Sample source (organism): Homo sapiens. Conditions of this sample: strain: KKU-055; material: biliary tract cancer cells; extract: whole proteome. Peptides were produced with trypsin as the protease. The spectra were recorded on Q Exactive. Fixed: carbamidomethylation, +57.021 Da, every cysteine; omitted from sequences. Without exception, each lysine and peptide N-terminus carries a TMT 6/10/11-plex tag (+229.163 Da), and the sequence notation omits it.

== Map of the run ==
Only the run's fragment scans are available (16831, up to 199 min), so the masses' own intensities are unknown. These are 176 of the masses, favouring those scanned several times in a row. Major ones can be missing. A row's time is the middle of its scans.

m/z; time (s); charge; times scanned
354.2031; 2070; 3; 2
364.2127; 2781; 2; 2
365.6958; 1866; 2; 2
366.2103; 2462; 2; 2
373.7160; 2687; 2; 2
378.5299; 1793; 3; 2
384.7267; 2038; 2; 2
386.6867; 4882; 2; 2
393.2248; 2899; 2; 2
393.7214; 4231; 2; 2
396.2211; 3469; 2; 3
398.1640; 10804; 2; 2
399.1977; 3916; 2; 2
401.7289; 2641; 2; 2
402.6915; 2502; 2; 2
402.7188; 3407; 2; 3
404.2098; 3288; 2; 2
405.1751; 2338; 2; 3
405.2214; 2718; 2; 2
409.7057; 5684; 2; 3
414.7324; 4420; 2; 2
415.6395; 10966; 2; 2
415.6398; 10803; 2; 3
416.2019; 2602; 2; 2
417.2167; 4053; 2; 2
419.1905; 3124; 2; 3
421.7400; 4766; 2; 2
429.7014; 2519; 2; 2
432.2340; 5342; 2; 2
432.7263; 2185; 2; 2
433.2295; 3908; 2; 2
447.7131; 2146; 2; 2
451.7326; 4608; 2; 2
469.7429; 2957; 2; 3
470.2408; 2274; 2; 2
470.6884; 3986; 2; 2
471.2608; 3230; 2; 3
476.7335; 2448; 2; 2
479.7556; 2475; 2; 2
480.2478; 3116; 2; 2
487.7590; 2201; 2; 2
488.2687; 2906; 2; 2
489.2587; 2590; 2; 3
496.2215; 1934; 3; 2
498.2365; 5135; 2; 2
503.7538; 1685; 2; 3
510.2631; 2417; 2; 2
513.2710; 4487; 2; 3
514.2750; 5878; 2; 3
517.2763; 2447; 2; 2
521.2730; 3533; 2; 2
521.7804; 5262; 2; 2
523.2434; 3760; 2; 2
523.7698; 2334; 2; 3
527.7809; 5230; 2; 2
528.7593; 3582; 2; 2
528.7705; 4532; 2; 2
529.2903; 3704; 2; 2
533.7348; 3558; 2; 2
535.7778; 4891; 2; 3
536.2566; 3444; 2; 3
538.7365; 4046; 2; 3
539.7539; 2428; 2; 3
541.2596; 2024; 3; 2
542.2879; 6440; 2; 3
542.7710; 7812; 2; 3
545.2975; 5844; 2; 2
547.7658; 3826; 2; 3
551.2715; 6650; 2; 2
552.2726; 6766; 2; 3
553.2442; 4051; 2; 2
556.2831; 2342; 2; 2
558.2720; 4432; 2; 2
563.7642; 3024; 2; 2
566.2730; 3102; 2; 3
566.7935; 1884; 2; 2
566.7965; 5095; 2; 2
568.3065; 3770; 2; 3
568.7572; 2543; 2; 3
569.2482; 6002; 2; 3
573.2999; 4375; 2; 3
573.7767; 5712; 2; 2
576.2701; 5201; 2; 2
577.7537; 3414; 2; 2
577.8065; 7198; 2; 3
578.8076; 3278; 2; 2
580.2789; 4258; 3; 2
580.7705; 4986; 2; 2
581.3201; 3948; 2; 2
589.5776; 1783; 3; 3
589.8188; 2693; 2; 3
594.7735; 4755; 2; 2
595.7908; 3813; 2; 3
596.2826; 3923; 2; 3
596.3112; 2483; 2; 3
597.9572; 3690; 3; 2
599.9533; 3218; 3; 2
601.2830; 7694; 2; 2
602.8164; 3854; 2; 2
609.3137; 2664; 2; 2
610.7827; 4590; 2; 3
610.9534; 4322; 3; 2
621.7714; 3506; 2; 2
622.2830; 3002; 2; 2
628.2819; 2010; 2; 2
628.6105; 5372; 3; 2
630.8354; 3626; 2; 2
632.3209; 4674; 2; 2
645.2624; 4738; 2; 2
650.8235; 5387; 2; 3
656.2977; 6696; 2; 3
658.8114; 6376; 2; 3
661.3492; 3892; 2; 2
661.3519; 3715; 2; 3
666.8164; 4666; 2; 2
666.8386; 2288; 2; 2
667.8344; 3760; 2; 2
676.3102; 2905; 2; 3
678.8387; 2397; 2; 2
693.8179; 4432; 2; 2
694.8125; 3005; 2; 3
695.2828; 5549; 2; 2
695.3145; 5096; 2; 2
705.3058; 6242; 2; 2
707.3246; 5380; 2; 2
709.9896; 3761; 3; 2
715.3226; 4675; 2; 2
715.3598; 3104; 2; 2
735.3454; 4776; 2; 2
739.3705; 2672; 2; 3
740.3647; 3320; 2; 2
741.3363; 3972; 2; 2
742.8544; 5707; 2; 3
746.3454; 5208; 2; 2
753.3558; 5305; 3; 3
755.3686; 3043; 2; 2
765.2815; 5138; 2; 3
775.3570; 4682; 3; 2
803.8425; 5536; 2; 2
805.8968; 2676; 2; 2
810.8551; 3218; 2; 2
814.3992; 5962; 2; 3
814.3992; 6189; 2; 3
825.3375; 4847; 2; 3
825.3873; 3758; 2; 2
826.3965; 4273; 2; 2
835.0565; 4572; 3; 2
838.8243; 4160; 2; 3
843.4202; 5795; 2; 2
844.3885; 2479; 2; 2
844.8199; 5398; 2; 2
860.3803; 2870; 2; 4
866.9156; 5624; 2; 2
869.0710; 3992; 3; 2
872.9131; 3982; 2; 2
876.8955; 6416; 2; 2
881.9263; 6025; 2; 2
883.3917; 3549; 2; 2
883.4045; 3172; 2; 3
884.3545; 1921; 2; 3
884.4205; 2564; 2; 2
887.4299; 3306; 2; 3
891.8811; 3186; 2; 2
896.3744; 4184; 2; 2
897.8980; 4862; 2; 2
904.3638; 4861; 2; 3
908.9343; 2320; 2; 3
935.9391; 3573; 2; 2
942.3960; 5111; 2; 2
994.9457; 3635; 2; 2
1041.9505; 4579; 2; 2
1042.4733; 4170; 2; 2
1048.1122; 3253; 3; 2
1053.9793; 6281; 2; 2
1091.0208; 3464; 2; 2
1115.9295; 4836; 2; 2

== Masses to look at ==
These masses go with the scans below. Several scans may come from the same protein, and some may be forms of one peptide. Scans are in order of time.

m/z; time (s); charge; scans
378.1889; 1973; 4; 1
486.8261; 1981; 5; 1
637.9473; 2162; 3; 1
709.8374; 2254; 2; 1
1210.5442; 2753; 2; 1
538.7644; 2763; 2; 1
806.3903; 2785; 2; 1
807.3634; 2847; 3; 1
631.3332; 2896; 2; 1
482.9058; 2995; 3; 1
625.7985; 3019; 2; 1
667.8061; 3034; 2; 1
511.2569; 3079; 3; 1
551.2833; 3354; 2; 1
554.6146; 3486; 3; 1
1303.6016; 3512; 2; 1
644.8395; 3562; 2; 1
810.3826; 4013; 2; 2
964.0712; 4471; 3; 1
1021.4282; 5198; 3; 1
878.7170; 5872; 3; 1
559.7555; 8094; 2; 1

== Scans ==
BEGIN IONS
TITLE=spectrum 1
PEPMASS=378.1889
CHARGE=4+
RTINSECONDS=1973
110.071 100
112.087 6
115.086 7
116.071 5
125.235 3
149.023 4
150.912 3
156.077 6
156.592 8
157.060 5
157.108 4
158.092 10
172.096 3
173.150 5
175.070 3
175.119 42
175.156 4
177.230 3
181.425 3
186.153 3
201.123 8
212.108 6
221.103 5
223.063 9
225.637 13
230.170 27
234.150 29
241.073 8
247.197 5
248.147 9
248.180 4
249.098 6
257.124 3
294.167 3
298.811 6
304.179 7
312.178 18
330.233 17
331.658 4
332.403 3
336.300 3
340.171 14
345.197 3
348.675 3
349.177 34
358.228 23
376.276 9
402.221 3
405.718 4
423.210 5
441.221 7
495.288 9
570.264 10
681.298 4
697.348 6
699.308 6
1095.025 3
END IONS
Putative IDs:
#1 QHSDLEEEHR isolated at M+1 0.99
From: Golgi integral membrane protein 4 (GOLIM4, O00461)
Labelled peaks:
- y1, 175.119
- y2, 312.178
- y2++, 156.592
- y3, 441.221
- y4, 570.264
- y5, 699.308
- b1, 358.228
- b2, 495.288
- b2++, 248.147
- b4, 697.348
- b4++, 349.177
- b5++, 405.718
- y1-H2O, 157.108
- y1-NH3, 158.092
- y2-H2O, 294.167
- y3-H2O, 423.210
- y3-H2O++, 212.108
- y5-H2O, 681.298
- b4-H2O++, 340.171
- a1, 330.233
- H immonium, 110.071
- R-NH3 immonium, 112.087
- cleaved tag, 230.170

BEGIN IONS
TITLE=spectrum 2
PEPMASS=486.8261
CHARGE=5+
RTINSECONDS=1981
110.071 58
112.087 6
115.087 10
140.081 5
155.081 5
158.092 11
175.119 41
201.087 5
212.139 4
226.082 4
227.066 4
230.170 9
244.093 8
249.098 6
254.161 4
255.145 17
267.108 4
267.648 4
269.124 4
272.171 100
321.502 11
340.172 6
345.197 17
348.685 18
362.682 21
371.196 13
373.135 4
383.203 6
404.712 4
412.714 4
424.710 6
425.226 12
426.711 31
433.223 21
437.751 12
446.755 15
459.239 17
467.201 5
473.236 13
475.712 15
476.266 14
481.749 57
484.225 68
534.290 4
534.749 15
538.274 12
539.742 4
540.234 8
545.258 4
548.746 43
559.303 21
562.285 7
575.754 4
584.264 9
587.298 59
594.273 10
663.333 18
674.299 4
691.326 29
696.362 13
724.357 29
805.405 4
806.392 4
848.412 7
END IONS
Putative IDs:
#1 DNQHQDEAEGDPGNRHEPR 0.99
From: Golgi integral membrane protein 4 (GOLIM4, O00461)
Labelled peaks:
- y1, 175.119
- y2, 272.171
- y4, 538.274
- y6++, 404.712
- y7++, 433.223
- y8++, 481.749
- y8+++, 321.502
- b1, 345.197
- b2, 459.239
- b3, 587.298
- b4, 724.357
- b4++, 362.682
- b5++, 426.711
- b6++, 484.225
- b7++, 548.746
- b8++, 584.264
- y1-NH3, 158.092
- y2-H2O, 254.161
- y2-NH3, 255.145
- y3-H2O, 383.203
- y7-NH3, 848.412
- y7-NH3++, 424.710
- y8-NH3++, 473.236
- b6-NH3++, 475.712
- b7-H2O++, 539.742
- b7-NH3++, 540.234
- b8-NH3++, 575.754
- a3, 559.303
- a4, 696.362
- internal-PG, 155.081
- internal-EA, 201.087
- internal-QD, 244.093
- internal-HE-H2O, 249.098
- internal-HE, 267.108
- internal-PGN, 269.124
- internal-QDE, 373.135
- internal-PGNR, 425.226
- internal-PGNRH, 562.285
- internal-PGNRHE, 691.326
- H immonium, 110.071
- R-NH3 immonium, 112.087
- cleaved tag, 230.170

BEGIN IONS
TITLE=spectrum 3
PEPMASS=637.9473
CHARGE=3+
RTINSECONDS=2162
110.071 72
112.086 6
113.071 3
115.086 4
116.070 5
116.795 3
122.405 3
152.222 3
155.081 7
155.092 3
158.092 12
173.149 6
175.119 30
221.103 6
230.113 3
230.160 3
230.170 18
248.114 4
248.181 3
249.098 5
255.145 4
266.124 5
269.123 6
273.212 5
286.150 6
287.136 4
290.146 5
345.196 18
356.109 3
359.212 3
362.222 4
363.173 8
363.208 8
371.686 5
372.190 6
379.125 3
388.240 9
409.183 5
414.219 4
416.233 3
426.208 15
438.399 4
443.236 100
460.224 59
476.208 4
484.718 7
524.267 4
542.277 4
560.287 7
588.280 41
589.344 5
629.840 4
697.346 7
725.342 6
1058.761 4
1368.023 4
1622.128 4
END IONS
Putative IDs:
#1 DN(+0.98)QHQDEAEGDPGNR 0.98
From: Golgi integral membrane protein 4 (GOLIM4, O00461)
Labelled peaks:
- y1, 175.119
- y4, 443.236
- b1, 345.196
- b2, 460.224
- b3, 588.280
- b4, 725.342
- b4++, 363.173
- b6++, 484.718
- y1-NH3, 158.092
- y4-NH3, 426.208
- b6-NH3++, 476.208
- a3, 560.287
- a4, 697.346
- internal-PG, 155.081
- internal-QH, 266.124
- internal-PGN, 269.123
- H immonium, 110.071
- R-NH3 immonium, 112.086
- cleaved tag, 230.170

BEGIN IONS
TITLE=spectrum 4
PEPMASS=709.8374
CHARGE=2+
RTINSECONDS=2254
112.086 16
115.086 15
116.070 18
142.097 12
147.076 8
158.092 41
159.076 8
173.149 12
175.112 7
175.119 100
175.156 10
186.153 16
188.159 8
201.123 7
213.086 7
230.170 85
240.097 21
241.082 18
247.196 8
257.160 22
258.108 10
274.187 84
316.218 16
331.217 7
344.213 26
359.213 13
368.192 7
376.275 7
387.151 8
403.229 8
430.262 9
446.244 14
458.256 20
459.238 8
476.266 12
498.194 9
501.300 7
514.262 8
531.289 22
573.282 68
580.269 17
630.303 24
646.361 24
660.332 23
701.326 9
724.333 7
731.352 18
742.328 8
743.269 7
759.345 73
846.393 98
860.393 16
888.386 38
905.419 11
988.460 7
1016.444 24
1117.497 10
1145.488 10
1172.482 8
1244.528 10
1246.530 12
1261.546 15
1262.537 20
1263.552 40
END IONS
Putative IDs:
#1 NNDGEEQEVR 0.99
From: Golgi integral membrane protein 4 (GOLIM4, O00461)
Labelled peaks:
- y1, 175.119
- y2, 274.187
- y3, 403.229
- y4, 531.289
- y5, 660.332
- y7, 846.393
- b1, 344.213
- b2, 458.256
- b3, 573.282
- b4, 630.303
- b5, 759.345
- b6, 888.386
- b7, 1016.444
- b8, 1145.488
- y1-NH3, 158.092
- y2-NH3, 257.160
- y4-NH3, 514.262
- a1, 316.218
- a2, 430.262
- a5, 731.352
- a6, 860.393
- a8, 1117.497
- prec-NH3++, 701.326
- internal-EQ-H2O, 240.097
- internal-EQ, 258.108
- internal-EEQ, 387.151
- R-NH3 immonium, 112.086
- cleaved tag, 230.170

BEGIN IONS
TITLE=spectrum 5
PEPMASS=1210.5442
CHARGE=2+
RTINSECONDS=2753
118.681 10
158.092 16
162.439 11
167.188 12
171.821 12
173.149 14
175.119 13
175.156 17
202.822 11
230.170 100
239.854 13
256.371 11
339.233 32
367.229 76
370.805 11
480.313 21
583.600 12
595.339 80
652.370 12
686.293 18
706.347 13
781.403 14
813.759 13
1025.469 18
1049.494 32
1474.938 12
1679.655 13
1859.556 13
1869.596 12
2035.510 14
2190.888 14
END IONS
Putative IDs:
#1 HLDGEEDGSSDQSQASGTTGGR 0.90
From: Melanoma-associated antigen D2 (MAGED2, Q9UNF1)
Labelled peaks:
- y1, 175.119
- y8, 706.347
- y11, 1049.494
- b1, 367.229
- b2, 480.313
- b3, 595.339
- b5, 781.403
- b7, 1025.469
- b11++, 686.293
- y1-NH3, 158.092
- a1, 339.233
- cleaved tag, 230.170

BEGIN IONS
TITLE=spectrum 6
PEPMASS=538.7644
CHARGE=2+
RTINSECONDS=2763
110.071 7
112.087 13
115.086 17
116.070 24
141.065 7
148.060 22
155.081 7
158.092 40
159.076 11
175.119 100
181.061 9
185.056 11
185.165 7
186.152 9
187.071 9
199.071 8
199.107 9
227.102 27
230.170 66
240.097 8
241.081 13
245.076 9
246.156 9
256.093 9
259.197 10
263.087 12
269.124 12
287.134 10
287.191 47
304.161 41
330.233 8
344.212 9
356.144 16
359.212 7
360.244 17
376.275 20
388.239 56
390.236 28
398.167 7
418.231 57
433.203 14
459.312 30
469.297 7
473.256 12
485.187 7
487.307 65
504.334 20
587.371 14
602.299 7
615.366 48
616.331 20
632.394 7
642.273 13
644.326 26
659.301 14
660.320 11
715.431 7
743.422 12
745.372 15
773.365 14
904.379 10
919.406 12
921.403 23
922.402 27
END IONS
Putative IDs:
#1 GMPQ(+0.98)EER 0.98
From: Spliceosome RNA helicase DDX39B (DDX39B, Q13838)
Labelled peaks:
- y1, 175.119
- y2, 304.161
- y3, 433.203
- y5, 659.301
- b1, 287.191
- b2, 418.231
- b4, 644.326
- b5, 773.365
- y1-NH3, 158.092
- y2-NH3, 287.134
- y5-NH3, 642.273
- a1, 259.197
- a2, 390.236
- a4, 616.331
- a5, 745.372
- internal-PQ(+0.98)E, 356.144
- internal-PQ(+0.98)EE, 485.187
- R-NH3 immonium, 112.087
- cleaved tag, 230.170

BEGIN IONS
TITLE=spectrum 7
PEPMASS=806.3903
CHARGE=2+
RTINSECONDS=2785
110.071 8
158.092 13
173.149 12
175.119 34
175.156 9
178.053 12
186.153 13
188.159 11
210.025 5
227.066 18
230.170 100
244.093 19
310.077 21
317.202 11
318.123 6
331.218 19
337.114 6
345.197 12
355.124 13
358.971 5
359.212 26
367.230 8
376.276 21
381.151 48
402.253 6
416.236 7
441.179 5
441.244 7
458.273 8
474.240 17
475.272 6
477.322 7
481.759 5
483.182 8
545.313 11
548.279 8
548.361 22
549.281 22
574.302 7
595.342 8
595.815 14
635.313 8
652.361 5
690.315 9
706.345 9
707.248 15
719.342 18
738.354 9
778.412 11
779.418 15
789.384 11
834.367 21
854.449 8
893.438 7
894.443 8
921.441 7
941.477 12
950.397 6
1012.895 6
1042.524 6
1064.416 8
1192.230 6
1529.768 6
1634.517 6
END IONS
Putative IDs:
#1 EGSTDN(+0.98)DDATK 0.99
From: Cingulin-like protein 1 (CGNL1, Q0VF96)
Labelled peaks:
- y1, 376.276
- y2, 477.322
- y3, 548.361
- y5, 778.412
- y6, 893.438
- b1, 359.212
- b2, 416.236
- b5, 719.342
- b6, 834.367
- b8, 1064.416
- a1, 331.218
- a3, 475.272
- cleaved tag, 230.170

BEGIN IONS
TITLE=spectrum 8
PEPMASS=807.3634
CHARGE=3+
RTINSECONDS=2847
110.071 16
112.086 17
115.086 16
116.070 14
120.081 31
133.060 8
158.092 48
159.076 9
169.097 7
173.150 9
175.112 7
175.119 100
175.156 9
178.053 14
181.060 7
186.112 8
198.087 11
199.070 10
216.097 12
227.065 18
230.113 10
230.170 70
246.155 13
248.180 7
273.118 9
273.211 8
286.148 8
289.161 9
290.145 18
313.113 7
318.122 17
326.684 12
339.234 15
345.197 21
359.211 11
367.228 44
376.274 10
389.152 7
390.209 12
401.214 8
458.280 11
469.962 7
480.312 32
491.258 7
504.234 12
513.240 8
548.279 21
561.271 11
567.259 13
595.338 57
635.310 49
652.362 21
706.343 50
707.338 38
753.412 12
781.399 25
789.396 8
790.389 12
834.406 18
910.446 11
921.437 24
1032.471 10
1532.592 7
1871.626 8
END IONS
The same neutral mass as scan 5, in a different charge state, but 2 min later. Recurring here: scan 5's b1, b2, b3, b5, y1 and y8.
Putative IDs:
#1 HLDGEEDGSSDQSQASGTTGGR 0.99
From: Melanoma-associated antigen D2 (MAGED2, Q9UNF1)
Labelled peaks:
- y1, 175.119
- y3, 289.161
- y4, 390.209
- y5, 491.258
- y6, 548.279
- y7, 635.310
- y8, 706.343
- y9, 834.406
- y10, 921.437
- b1, 367.228
- b2, 480.312
- b3, 595.338
- b4, 652.362
- b4++, 326.684
- b5, 781.399
- b6, 910.446
- b7++, 513.240
- y1-NH3, 158.092
- y11-NH3, 1032.471
- b7-H2O++, 504.234
- a1, 339.234
- a5, 753.412
- internal-AS, 159.076
- internal-QS-H2O, 198.087
- internal-QS, 216.097
- H immonium, 110.071
- R-NH3 immonium, 112.086
- cleaved tag, 230.170

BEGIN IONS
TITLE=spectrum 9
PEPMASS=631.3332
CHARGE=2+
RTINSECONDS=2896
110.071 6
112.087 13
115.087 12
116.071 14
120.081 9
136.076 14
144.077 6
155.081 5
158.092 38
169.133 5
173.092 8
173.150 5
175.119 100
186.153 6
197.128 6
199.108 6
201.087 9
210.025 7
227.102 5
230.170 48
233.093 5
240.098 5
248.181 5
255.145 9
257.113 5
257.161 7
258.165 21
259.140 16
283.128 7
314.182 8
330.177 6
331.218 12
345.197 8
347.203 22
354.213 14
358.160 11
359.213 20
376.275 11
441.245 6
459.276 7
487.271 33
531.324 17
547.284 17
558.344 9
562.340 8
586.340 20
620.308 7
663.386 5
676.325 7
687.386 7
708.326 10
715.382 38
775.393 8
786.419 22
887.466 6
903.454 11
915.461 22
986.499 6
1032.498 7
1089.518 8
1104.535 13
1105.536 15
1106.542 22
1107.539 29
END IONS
Putative IDs:
#1 EQVEAEATR 0.99
From: Axin-1 (AXIN1, O15169)
Labelled peaks:
- y1, 175.119
- y3, 347.203
- y5, 547.284
- y6, 676.325
- y7, 775.393
- y8, 903.454
- b1, 359.213
- b2, 487.271
- b3, 586.340
- b4, 715.382
- b5, 786.419
- b6, 915.461
- b7, 986.499
- y1-NH3, 158.092
- y2-NH3, 259.140
- y3-NH3, 330.177
- a1, 331.218
- a2, 459.276
- a3, 558.344
- a4, 687.386
- a6, 887.466
- internal-AT-H2O, 155.081
- internal-AT, 173.092
- internal-EA, 201.087
- R-NH3 immonium, 112.087
- cleaved tag, 230.170

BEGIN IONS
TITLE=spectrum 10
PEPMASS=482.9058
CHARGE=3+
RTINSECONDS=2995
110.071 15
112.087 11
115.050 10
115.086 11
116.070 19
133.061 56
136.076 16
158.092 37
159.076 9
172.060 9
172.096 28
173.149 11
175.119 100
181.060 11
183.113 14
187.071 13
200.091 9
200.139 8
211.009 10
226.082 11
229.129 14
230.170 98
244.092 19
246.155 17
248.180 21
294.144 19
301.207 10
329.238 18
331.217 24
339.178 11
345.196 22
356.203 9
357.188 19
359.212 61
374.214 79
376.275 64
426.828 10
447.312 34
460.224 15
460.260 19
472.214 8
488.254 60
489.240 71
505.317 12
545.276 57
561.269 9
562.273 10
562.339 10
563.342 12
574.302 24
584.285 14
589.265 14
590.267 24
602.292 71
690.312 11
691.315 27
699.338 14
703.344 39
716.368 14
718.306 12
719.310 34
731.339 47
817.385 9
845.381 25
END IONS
Putative IDs:
#1 EEGGENLDQAR 0.99
From: Annexin A6 (ANXA6, P08133)
Labelled peaks:
- y1, 175.119
- y2, 246.155
- y3, 374.214
- y4, 489.240
- y6, 716.368
- b1, 359.212
- b2, 488.254
- b3, 545.276
- b4, 602.292
- b5, 731.339
- b6, 845.381
- y1-NH3, 158.092
- y2-NH3, 229.129
- y3-H2O, 356.203
- y3-NH3, 357.188
- y4-NH3, 472.214
- y6-NH3, 699.338
- b4-H2O, 584.285
- a1, 331.217
- a2, 460.260
- a4, 574.302
- a5, 703.344
- a6, 817.385
- internal-GG, 115.050
- internal-EG-CO, 159.076
- internal-EG, 187.071
- internal-EN-H2O, 226.082
- internal-EN, 244.092
- R-NH3 immonium, 112.087
- cleaved tag, 230.170

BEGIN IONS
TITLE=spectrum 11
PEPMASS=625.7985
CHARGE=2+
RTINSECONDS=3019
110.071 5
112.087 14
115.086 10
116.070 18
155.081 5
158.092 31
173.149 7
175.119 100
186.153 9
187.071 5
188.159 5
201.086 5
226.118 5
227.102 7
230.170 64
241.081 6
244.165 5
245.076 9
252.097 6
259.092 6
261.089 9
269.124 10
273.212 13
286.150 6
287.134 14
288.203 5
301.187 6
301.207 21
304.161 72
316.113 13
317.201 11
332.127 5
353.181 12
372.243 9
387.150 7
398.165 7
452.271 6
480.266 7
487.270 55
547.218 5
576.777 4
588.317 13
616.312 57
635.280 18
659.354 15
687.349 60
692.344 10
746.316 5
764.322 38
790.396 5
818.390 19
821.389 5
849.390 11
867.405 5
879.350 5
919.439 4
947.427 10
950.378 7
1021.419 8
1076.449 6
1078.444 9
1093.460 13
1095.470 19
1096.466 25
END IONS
Putative IDs:
#1 AADEAMEER 0.99
From: tRNA (guanine(26)-N(2))-dimethyltransferase (TRMT1, Q9NXH9)
Labelled peaks:
- y1, 175.119
- y2, 304.161
- y5, 635.280
- y6, 764.322
- y7, 879.350
- y8, 950.378
- b1, 301.207
- b2, 372.243
- b3, 487.270
- b4, 616.312
- b5, 687.349
- b6, 818.390
- b7, 947.427
- y1-NH3, 158.092
- y2-H2O, 286.150
- y2-NH3, 287.134
- y4-NH3, 547.218
- y6-H2O, 746.316
- a1, 273.212
- a4, 588.317
- a5, 659.354
- a6, 790.396
- a7, 919.439
- internal-AD, 187.071
- internal-EA, 201.086
- internal-EE-H2O, 241.081
- internal-DE, 245.076
- internal-EE, 259.092
- internal-ME, 261.089
- internal-ADE, 316.113
- internal-EAM, 332.127
- internal-ADEA, 387.150
- R-NH3 immonium, 112.087
- cleaved tag, 230.170

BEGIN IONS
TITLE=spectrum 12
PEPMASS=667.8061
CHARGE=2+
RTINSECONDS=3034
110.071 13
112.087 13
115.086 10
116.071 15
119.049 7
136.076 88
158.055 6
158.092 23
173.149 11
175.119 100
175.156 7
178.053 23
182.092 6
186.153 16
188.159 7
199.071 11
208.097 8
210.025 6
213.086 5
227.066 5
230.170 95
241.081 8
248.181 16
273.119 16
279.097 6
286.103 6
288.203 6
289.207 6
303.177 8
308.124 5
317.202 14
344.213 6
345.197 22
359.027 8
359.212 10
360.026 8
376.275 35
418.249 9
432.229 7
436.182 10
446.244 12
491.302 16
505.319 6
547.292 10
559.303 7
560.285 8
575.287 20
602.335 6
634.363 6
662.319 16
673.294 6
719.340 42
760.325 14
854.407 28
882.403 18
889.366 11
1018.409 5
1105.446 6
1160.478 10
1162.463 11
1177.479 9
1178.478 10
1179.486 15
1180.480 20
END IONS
Putative IDs:
#1 SQ(+0.98)ESGYYDR 0.99
From: Matrin-3 (MATR3, P43243)
Labelled peaks:
- y1, 175.119
- y5, 673.294
- y6, 760.325
- y7, 889.366
- y8, 1018.409
- b1, 317.202
- b2, 446.244
- b3, 575.287
- b4, 662.319
- b5, 719.340
- b6, 882.403
- y1-NH3, 158.092
- y2-NH3, 273.119
- y3-NH3, 436.182
- a1, 289.207
- a2, 418.249
- a3, 547.292
- a6, 854.407
- internal-YD, 279.097
- internal-SGY, 308.124
- R-NH3 immonium, 112.087
- Y immonium, 136.076
- cleaved tag, 230.170

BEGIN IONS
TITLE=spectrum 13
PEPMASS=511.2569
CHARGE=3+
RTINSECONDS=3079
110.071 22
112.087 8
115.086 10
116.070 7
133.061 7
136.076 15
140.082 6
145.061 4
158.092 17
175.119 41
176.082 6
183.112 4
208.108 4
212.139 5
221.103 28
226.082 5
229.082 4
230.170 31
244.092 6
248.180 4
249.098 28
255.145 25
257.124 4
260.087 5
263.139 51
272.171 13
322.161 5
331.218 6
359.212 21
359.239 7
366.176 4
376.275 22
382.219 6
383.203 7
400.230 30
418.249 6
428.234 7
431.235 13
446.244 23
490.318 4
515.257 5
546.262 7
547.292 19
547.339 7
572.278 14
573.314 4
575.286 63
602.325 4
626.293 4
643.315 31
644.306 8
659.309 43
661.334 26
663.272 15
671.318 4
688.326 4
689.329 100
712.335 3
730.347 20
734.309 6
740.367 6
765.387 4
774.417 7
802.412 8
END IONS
Putative IDs:
#1 ESENLASGDQPR 0.99
From: tRNA (guanine(26)-N(2))-dimethyltransferase (TRMT1, Q9NXH9)
Labelled peaks:
- y1, 175.119
- y2, 272.171
- y3, 400.230
- y4, 515.257
- y5, 572.278
- y6, 659.309
- y7, 730.347
- b1, 359.212
- b2, 446.244
- b3, 575.286
- b4, 689.329
- b5, 802.412
- y1-NH3, 158.092
- y2-NH3, 255.145
- y3-H2O, 382.219
- y3-NH3, 383.203
- y7-H2O, 712.335
- b2-H2O, 428.234
- b4-H2O, 671.318
- a1, 331.218
- a2, 418.249
- a3, 547.292
- a4, 661.334
- a5, 774.417
- internal-SG, 145.061
- internal-EN-H2O, 226.082
- internal-EN, 244.092
- internal-SGD, 260.087
- R-NH3 immonium, 112.087
- cleaved tag, 230.170

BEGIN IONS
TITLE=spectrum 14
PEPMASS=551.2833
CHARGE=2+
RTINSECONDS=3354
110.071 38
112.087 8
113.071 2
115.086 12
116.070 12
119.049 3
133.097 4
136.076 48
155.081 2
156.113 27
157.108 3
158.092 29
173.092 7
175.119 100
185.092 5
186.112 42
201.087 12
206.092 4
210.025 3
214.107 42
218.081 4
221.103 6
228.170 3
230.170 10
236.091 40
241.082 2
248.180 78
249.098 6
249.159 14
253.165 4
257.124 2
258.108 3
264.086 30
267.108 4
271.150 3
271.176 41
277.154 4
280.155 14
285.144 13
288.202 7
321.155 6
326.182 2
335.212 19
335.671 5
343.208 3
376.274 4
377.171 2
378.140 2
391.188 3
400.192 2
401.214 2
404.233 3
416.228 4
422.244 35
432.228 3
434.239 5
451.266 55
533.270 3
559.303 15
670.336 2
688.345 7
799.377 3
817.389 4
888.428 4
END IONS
Putative IDs: unassigned

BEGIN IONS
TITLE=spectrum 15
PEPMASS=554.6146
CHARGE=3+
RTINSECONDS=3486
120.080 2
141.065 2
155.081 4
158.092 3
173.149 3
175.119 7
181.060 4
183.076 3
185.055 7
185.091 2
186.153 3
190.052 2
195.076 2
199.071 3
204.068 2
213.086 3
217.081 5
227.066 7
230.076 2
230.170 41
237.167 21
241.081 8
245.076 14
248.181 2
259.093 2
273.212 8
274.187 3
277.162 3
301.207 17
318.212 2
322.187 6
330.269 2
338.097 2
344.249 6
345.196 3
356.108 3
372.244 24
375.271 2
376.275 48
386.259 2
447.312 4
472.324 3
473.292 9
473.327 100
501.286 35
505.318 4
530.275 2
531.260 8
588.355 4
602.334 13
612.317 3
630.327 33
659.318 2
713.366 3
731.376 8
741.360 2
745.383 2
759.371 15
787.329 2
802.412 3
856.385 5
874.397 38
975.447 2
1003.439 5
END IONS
Putative IDs:
#1 AAEEEDEADPK 0.99
From: Parathymosin (PTMS, P20962)
Labelled peaks:
- y1, 376.275
- y2, 473.327
- y2++, 237.167
- y3, 588.355
- b1, 301.207
- b2, 372.244
- b3, 501.286
- b4, 630.327
- b5, 759.371
- b6, 874.397
- b7, 1003.439
- b4-H2O, 612.317
- b5-H2O, 741.360
- b6-H2O, 856.385
- a1, 273.212
- a2, 344.249
- a3, 473.292
- a4, 602.334
- a5, 731.376
- a7, 975.447
- internal-DP-CO, 185.091
- internal-DP, 213.086
- internal-ED-CO, 217.081
- internal-ED-H2O, 227.066
- internal-EE-H2O, 241.081
- internal-ED, 245.076
- internal-EE, 259.093
- cleaved tag, 230.170

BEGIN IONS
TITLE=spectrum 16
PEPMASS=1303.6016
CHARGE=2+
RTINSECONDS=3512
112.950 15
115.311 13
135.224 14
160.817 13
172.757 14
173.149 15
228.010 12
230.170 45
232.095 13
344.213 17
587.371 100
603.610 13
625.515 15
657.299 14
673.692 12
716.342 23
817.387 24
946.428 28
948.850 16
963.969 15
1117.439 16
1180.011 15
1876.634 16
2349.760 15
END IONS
Putative IDs:
#1 NEENTEPGAESSENADDPNK isolated at M+1 0.90
From: Matrin-3 (MATR3, P43243)
Labelled peaks:
- y3, 587.371
- b1, 344.213
- b4, 716.342
- b5, 817.387
- b6, 946.428
- cleaved tag, 230.170

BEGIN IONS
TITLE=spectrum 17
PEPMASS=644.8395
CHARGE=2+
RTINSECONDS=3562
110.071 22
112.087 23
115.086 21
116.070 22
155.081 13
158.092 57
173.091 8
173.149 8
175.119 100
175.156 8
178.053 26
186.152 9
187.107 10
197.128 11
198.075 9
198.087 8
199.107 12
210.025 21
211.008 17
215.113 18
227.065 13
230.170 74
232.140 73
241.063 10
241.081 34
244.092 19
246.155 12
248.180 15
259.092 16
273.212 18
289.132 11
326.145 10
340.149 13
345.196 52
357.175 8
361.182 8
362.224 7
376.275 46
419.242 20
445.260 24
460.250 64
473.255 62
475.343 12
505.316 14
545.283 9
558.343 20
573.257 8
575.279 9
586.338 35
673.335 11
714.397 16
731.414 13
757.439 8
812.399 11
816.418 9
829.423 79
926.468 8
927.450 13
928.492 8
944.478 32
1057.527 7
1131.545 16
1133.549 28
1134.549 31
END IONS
Putative IDs:
#1 DQIQDVEGR 0.99
From: Leucine-rich repeat flightless-interacting protein 2 (LRRFIP2, Q9Y608)
Labelled peaks:
- y1, 175.119
- y2, 232.140
- y3, 361.182
- y4, 460.250
- y5, 575.279
- y7, 816.418
- y8, 944.478
- b1, 345.196
- b2, 473.255
- b3, 586.338
- b4, 714.397
- b5, 829.423
- b6, 928.492
- b7, 1057.527
- y1-NH3, 158.092
- y2-NH3, 215.113
- y8-H2O, 926.468
- y8-NH3, 927.450
- b5-NH3, 812.399
- a2, 445.260
- a3, 558.343
- internal-QD, 244.092
- internal-IQD, 357.175
- R-NH3 immonium, 112.087
- cleaved tag, 230.170

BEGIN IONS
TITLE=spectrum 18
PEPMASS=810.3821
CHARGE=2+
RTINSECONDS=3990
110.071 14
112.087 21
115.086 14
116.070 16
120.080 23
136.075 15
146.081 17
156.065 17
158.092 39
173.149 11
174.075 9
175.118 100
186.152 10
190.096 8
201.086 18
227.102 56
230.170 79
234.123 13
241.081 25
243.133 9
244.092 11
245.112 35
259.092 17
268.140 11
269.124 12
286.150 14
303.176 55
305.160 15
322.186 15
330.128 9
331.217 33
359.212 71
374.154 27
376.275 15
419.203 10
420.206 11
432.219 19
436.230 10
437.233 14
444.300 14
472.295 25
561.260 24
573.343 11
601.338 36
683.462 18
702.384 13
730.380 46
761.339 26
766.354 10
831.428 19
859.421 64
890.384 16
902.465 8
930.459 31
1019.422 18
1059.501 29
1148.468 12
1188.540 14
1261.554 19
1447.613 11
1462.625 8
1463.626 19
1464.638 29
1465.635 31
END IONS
Putative IDs:
#1 ELEEEAEEEQR 0.99
From: Phosducin-like protein 3 (PDCL3, Q9H2J4)
Labelled peaks:
- y1, 175.118
- y2, 303.176
- y3, 432.219
- y4, 561.260
- y6, 761.339
- y7, 890.384
- y8, 1019.422
- y9, 1148.468
- y10, 1261.554
- b1, 359.212
- b2, 472.295
- b3, 601.338
- b4, 730.380
- b5, 859.421
- b6, 930.459
- b7, 1059.501
- b8, 1188.540
- y1-NH3, 158.092
- y2-NH3, 286.150
- a1, 331.217
- a2, 444.300
- a3, 573.343
- a4, 702.384
- a5, 831.428
- a6, 902.465
- internal-EA, 201.086
- internal-EE-H2O, 241.081
- internal-LE, 243.133
- internal-EE, 259.092
- internal-EEA, 330.128
- R-NH3 immonium, 112.087
- cleaved tag, 230.170

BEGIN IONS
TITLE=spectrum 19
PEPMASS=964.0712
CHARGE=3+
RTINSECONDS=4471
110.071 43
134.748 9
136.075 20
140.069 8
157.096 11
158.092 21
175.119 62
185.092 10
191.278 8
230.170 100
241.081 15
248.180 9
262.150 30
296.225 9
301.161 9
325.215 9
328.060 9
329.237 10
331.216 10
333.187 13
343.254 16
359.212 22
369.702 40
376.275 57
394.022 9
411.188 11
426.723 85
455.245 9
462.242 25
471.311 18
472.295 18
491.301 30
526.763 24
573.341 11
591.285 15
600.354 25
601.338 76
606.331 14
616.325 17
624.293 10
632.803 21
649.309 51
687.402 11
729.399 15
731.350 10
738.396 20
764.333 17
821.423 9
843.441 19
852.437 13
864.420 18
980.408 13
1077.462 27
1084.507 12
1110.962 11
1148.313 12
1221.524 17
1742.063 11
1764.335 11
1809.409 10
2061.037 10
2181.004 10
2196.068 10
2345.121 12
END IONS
Putative IDs:
#1 ELEHNAEET(+79.97)YGENDENTDDK 0.75
#2 ELEHNAEETY(+79.97)GENDENTDDK 0.10
From: Golgi integral membrane protein 4 (GOLIM4, O00461)
Labelled peaks under the best match:
- y1, 376.275
- y2, 491.301
- y3, 606.331
- y5, 821.423
- b1, 359.212
- b2, 472.295
- b3, 601.338
- b4, 738.396
- b4++, 369.702
- b5, 852.437
- b5++, 426.723
- b6++, 462.242
- b7++, 526.763
- b8++, 591.285
- b9-H3PO4++, 632.803
- a1, 331.216
- a3, 573.341
- H immonium, 110.071
- Y immonium, 136.075
- cleaved tag, 230.170

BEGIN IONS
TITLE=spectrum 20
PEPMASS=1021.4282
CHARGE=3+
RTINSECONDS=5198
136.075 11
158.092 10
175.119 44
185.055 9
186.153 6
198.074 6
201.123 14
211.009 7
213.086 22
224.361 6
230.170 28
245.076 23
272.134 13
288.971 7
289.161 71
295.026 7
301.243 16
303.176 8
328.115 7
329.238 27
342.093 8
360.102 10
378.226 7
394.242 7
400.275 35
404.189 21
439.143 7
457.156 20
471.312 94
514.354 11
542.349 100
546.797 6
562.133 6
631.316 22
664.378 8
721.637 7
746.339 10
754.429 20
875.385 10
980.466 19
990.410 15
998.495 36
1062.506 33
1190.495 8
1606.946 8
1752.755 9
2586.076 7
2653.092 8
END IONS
Putative IDs:
#1 VAAAPDEDLDGDDEDDAEDEN(+0.98)NIDNR 0.98
From: EKC/KEOPS complex subunit GON7 (GON7, Q9BXV9)
Labelled peaks:
- y1, 175.119
- y2, 289.161
- y3, 404.189
- y5, 631.316
- y6, 746.339
- y7, 875.385
- y8, 990.410
- y10, 1190.495
- b1, 329.238
- b2, 400.275
- b3, 471.312
- b4, 542.349
- b6, 754.429
- b8, 998.495
- y1-NH3, 158.092
- y2-NH3, 272.134
- a1, 301.243
- a4, 514.354
- internal-PD, 213.086
- internal-DE, 245.076
- internal-DED-H2O, 342.093
- internal-DED, 360.102
- internal-PDED, 457.156
- cleaved tag, 230.170

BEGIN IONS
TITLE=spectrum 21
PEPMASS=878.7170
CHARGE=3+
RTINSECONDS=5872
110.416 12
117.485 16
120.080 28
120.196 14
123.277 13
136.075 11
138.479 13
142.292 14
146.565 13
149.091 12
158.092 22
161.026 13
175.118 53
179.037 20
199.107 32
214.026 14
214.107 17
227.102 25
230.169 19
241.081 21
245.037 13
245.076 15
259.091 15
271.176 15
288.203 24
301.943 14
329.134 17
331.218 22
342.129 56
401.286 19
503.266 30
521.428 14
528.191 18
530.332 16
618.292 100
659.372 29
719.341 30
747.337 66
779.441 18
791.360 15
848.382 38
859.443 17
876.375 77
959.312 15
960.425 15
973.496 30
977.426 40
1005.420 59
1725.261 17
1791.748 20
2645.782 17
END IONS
Putative IDs:
#1 TGDDEEEPEDADENAEEELLR 0.99
From: Putative GTP-binding protein 6 (GTPBP6, O43824)
Labelled peaks:
- y1, 175.118
- y2, 288.203
- y3, 401.286
- y4, 530.332
- y5, 659.372
- y7, 859.443
- y8, 973.496
- b1, 331.218
- b3, 503.266
- b4, 618.292
- b5, 747.337
- b6, 876.375
- b7, 1005.420
- y1-NH3, 158.092
- y2-NH3, 271.176
- a5, 719.341
- a6, 848.382
- a7, 977.426
- internal-EP-CO, 199.107
- internal-EP, 227.102
- internal-EE-H2O, 241.081
- internal-DE, 245.076
- internal-EE, 259.091
- internal-PED, 342.129
- internal-PEDAD, 528.191
- cleaved tag, 230.169

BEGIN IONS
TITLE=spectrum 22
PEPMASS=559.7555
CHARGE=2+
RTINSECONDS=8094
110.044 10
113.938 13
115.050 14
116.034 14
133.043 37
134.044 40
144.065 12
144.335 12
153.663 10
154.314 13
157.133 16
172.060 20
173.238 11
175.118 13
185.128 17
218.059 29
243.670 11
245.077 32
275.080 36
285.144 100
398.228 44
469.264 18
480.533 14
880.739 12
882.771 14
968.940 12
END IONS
Putative IDs: no confident match

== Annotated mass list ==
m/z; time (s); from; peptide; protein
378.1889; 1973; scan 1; QHSDLEEEHR isolated at M+1; GOLIM4
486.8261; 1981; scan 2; DNQHQDEAEGDPGNRHEPR; GOLIM4
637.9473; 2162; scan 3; DN(+0.98)QHQDEAEGDPGNR; GOLIM4
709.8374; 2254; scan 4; NNDGEEQEVR; GOLIM4
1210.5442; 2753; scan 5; HLDGEEDGSSDQSQASGTTGGR; MAGED2
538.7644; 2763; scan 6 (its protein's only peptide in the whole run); GMPQ(+0.98)EER; DDX39B (rests on one peptide)
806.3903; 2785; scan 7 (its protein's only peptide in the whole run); EGSTDN(+0.98)DDATK; CGNL1 (rests on one peptide)
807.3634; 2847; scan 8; HLDGEEDGSSDQSQASGTTGGR; MAGED2
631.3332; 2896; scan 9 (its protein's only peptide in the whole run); EQVEAEATR; AXIN1 (rests on one peptide)
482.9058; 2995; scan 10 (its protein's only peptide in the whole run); EEGGENLDQAR; ANXA6 (rests on one peptide)
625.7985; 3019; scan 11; AADEAMEER; TRMT1
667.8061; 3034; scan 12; SQ(+0.98)ESGYYDR; MATR3
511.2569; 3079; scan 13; ESENLASGDQPR; TRMT1
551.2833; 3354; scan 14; unassigned; -
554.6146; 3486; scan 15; AAEEEDEADPK; PTMS
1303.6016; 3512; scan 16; NEENTEPGAESSENADDPNK isolated at M+1; MATR3
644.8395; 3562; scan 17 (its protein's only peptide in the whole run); DQIQDVEGR; LRRFIP2 (rests on one peptide)
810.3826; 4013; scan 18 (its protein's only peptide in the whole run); ELEEEAEEEQR; PDCL3 (rests on one peptide)
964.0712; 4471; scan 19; ELEHNAEET(+79.97)YGENDENTDDK (site uncertain); GOLIM4
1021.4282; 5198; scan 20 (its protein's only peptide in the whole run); VAAAPDEDLDGDDEDDAEDEN(+0.98)NIDNR; GON7 (rests on one peptide)
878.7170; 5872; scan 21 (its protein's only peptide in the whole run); TGDDEEEPEDADENAEEELLR; GTPBP6 (rests on one peptide)
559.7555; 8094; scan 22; unassigned; -

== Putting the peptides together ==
- Scans 1, 2, 3, 4 and 19: 5 peptides of Golgi integral membrane protein 4 (GOLIM4, O00461). These scans cover residues 131-140, 509-527 and 632-661 of its 696 residues.
- Scans 11 and 13: 2 peptides of tRNA (guanine(26)-N(2))-dimethyltransferase (TRMT1, Q9NXH9). These scans cover residues 131-142 and 571-579 of its 659 residues.
- Scans 12 and 16: 2 peptides of Matrin-3 (MATR3, P43243). These scans cover residues 208-216 and 737-756 of its 847 residues.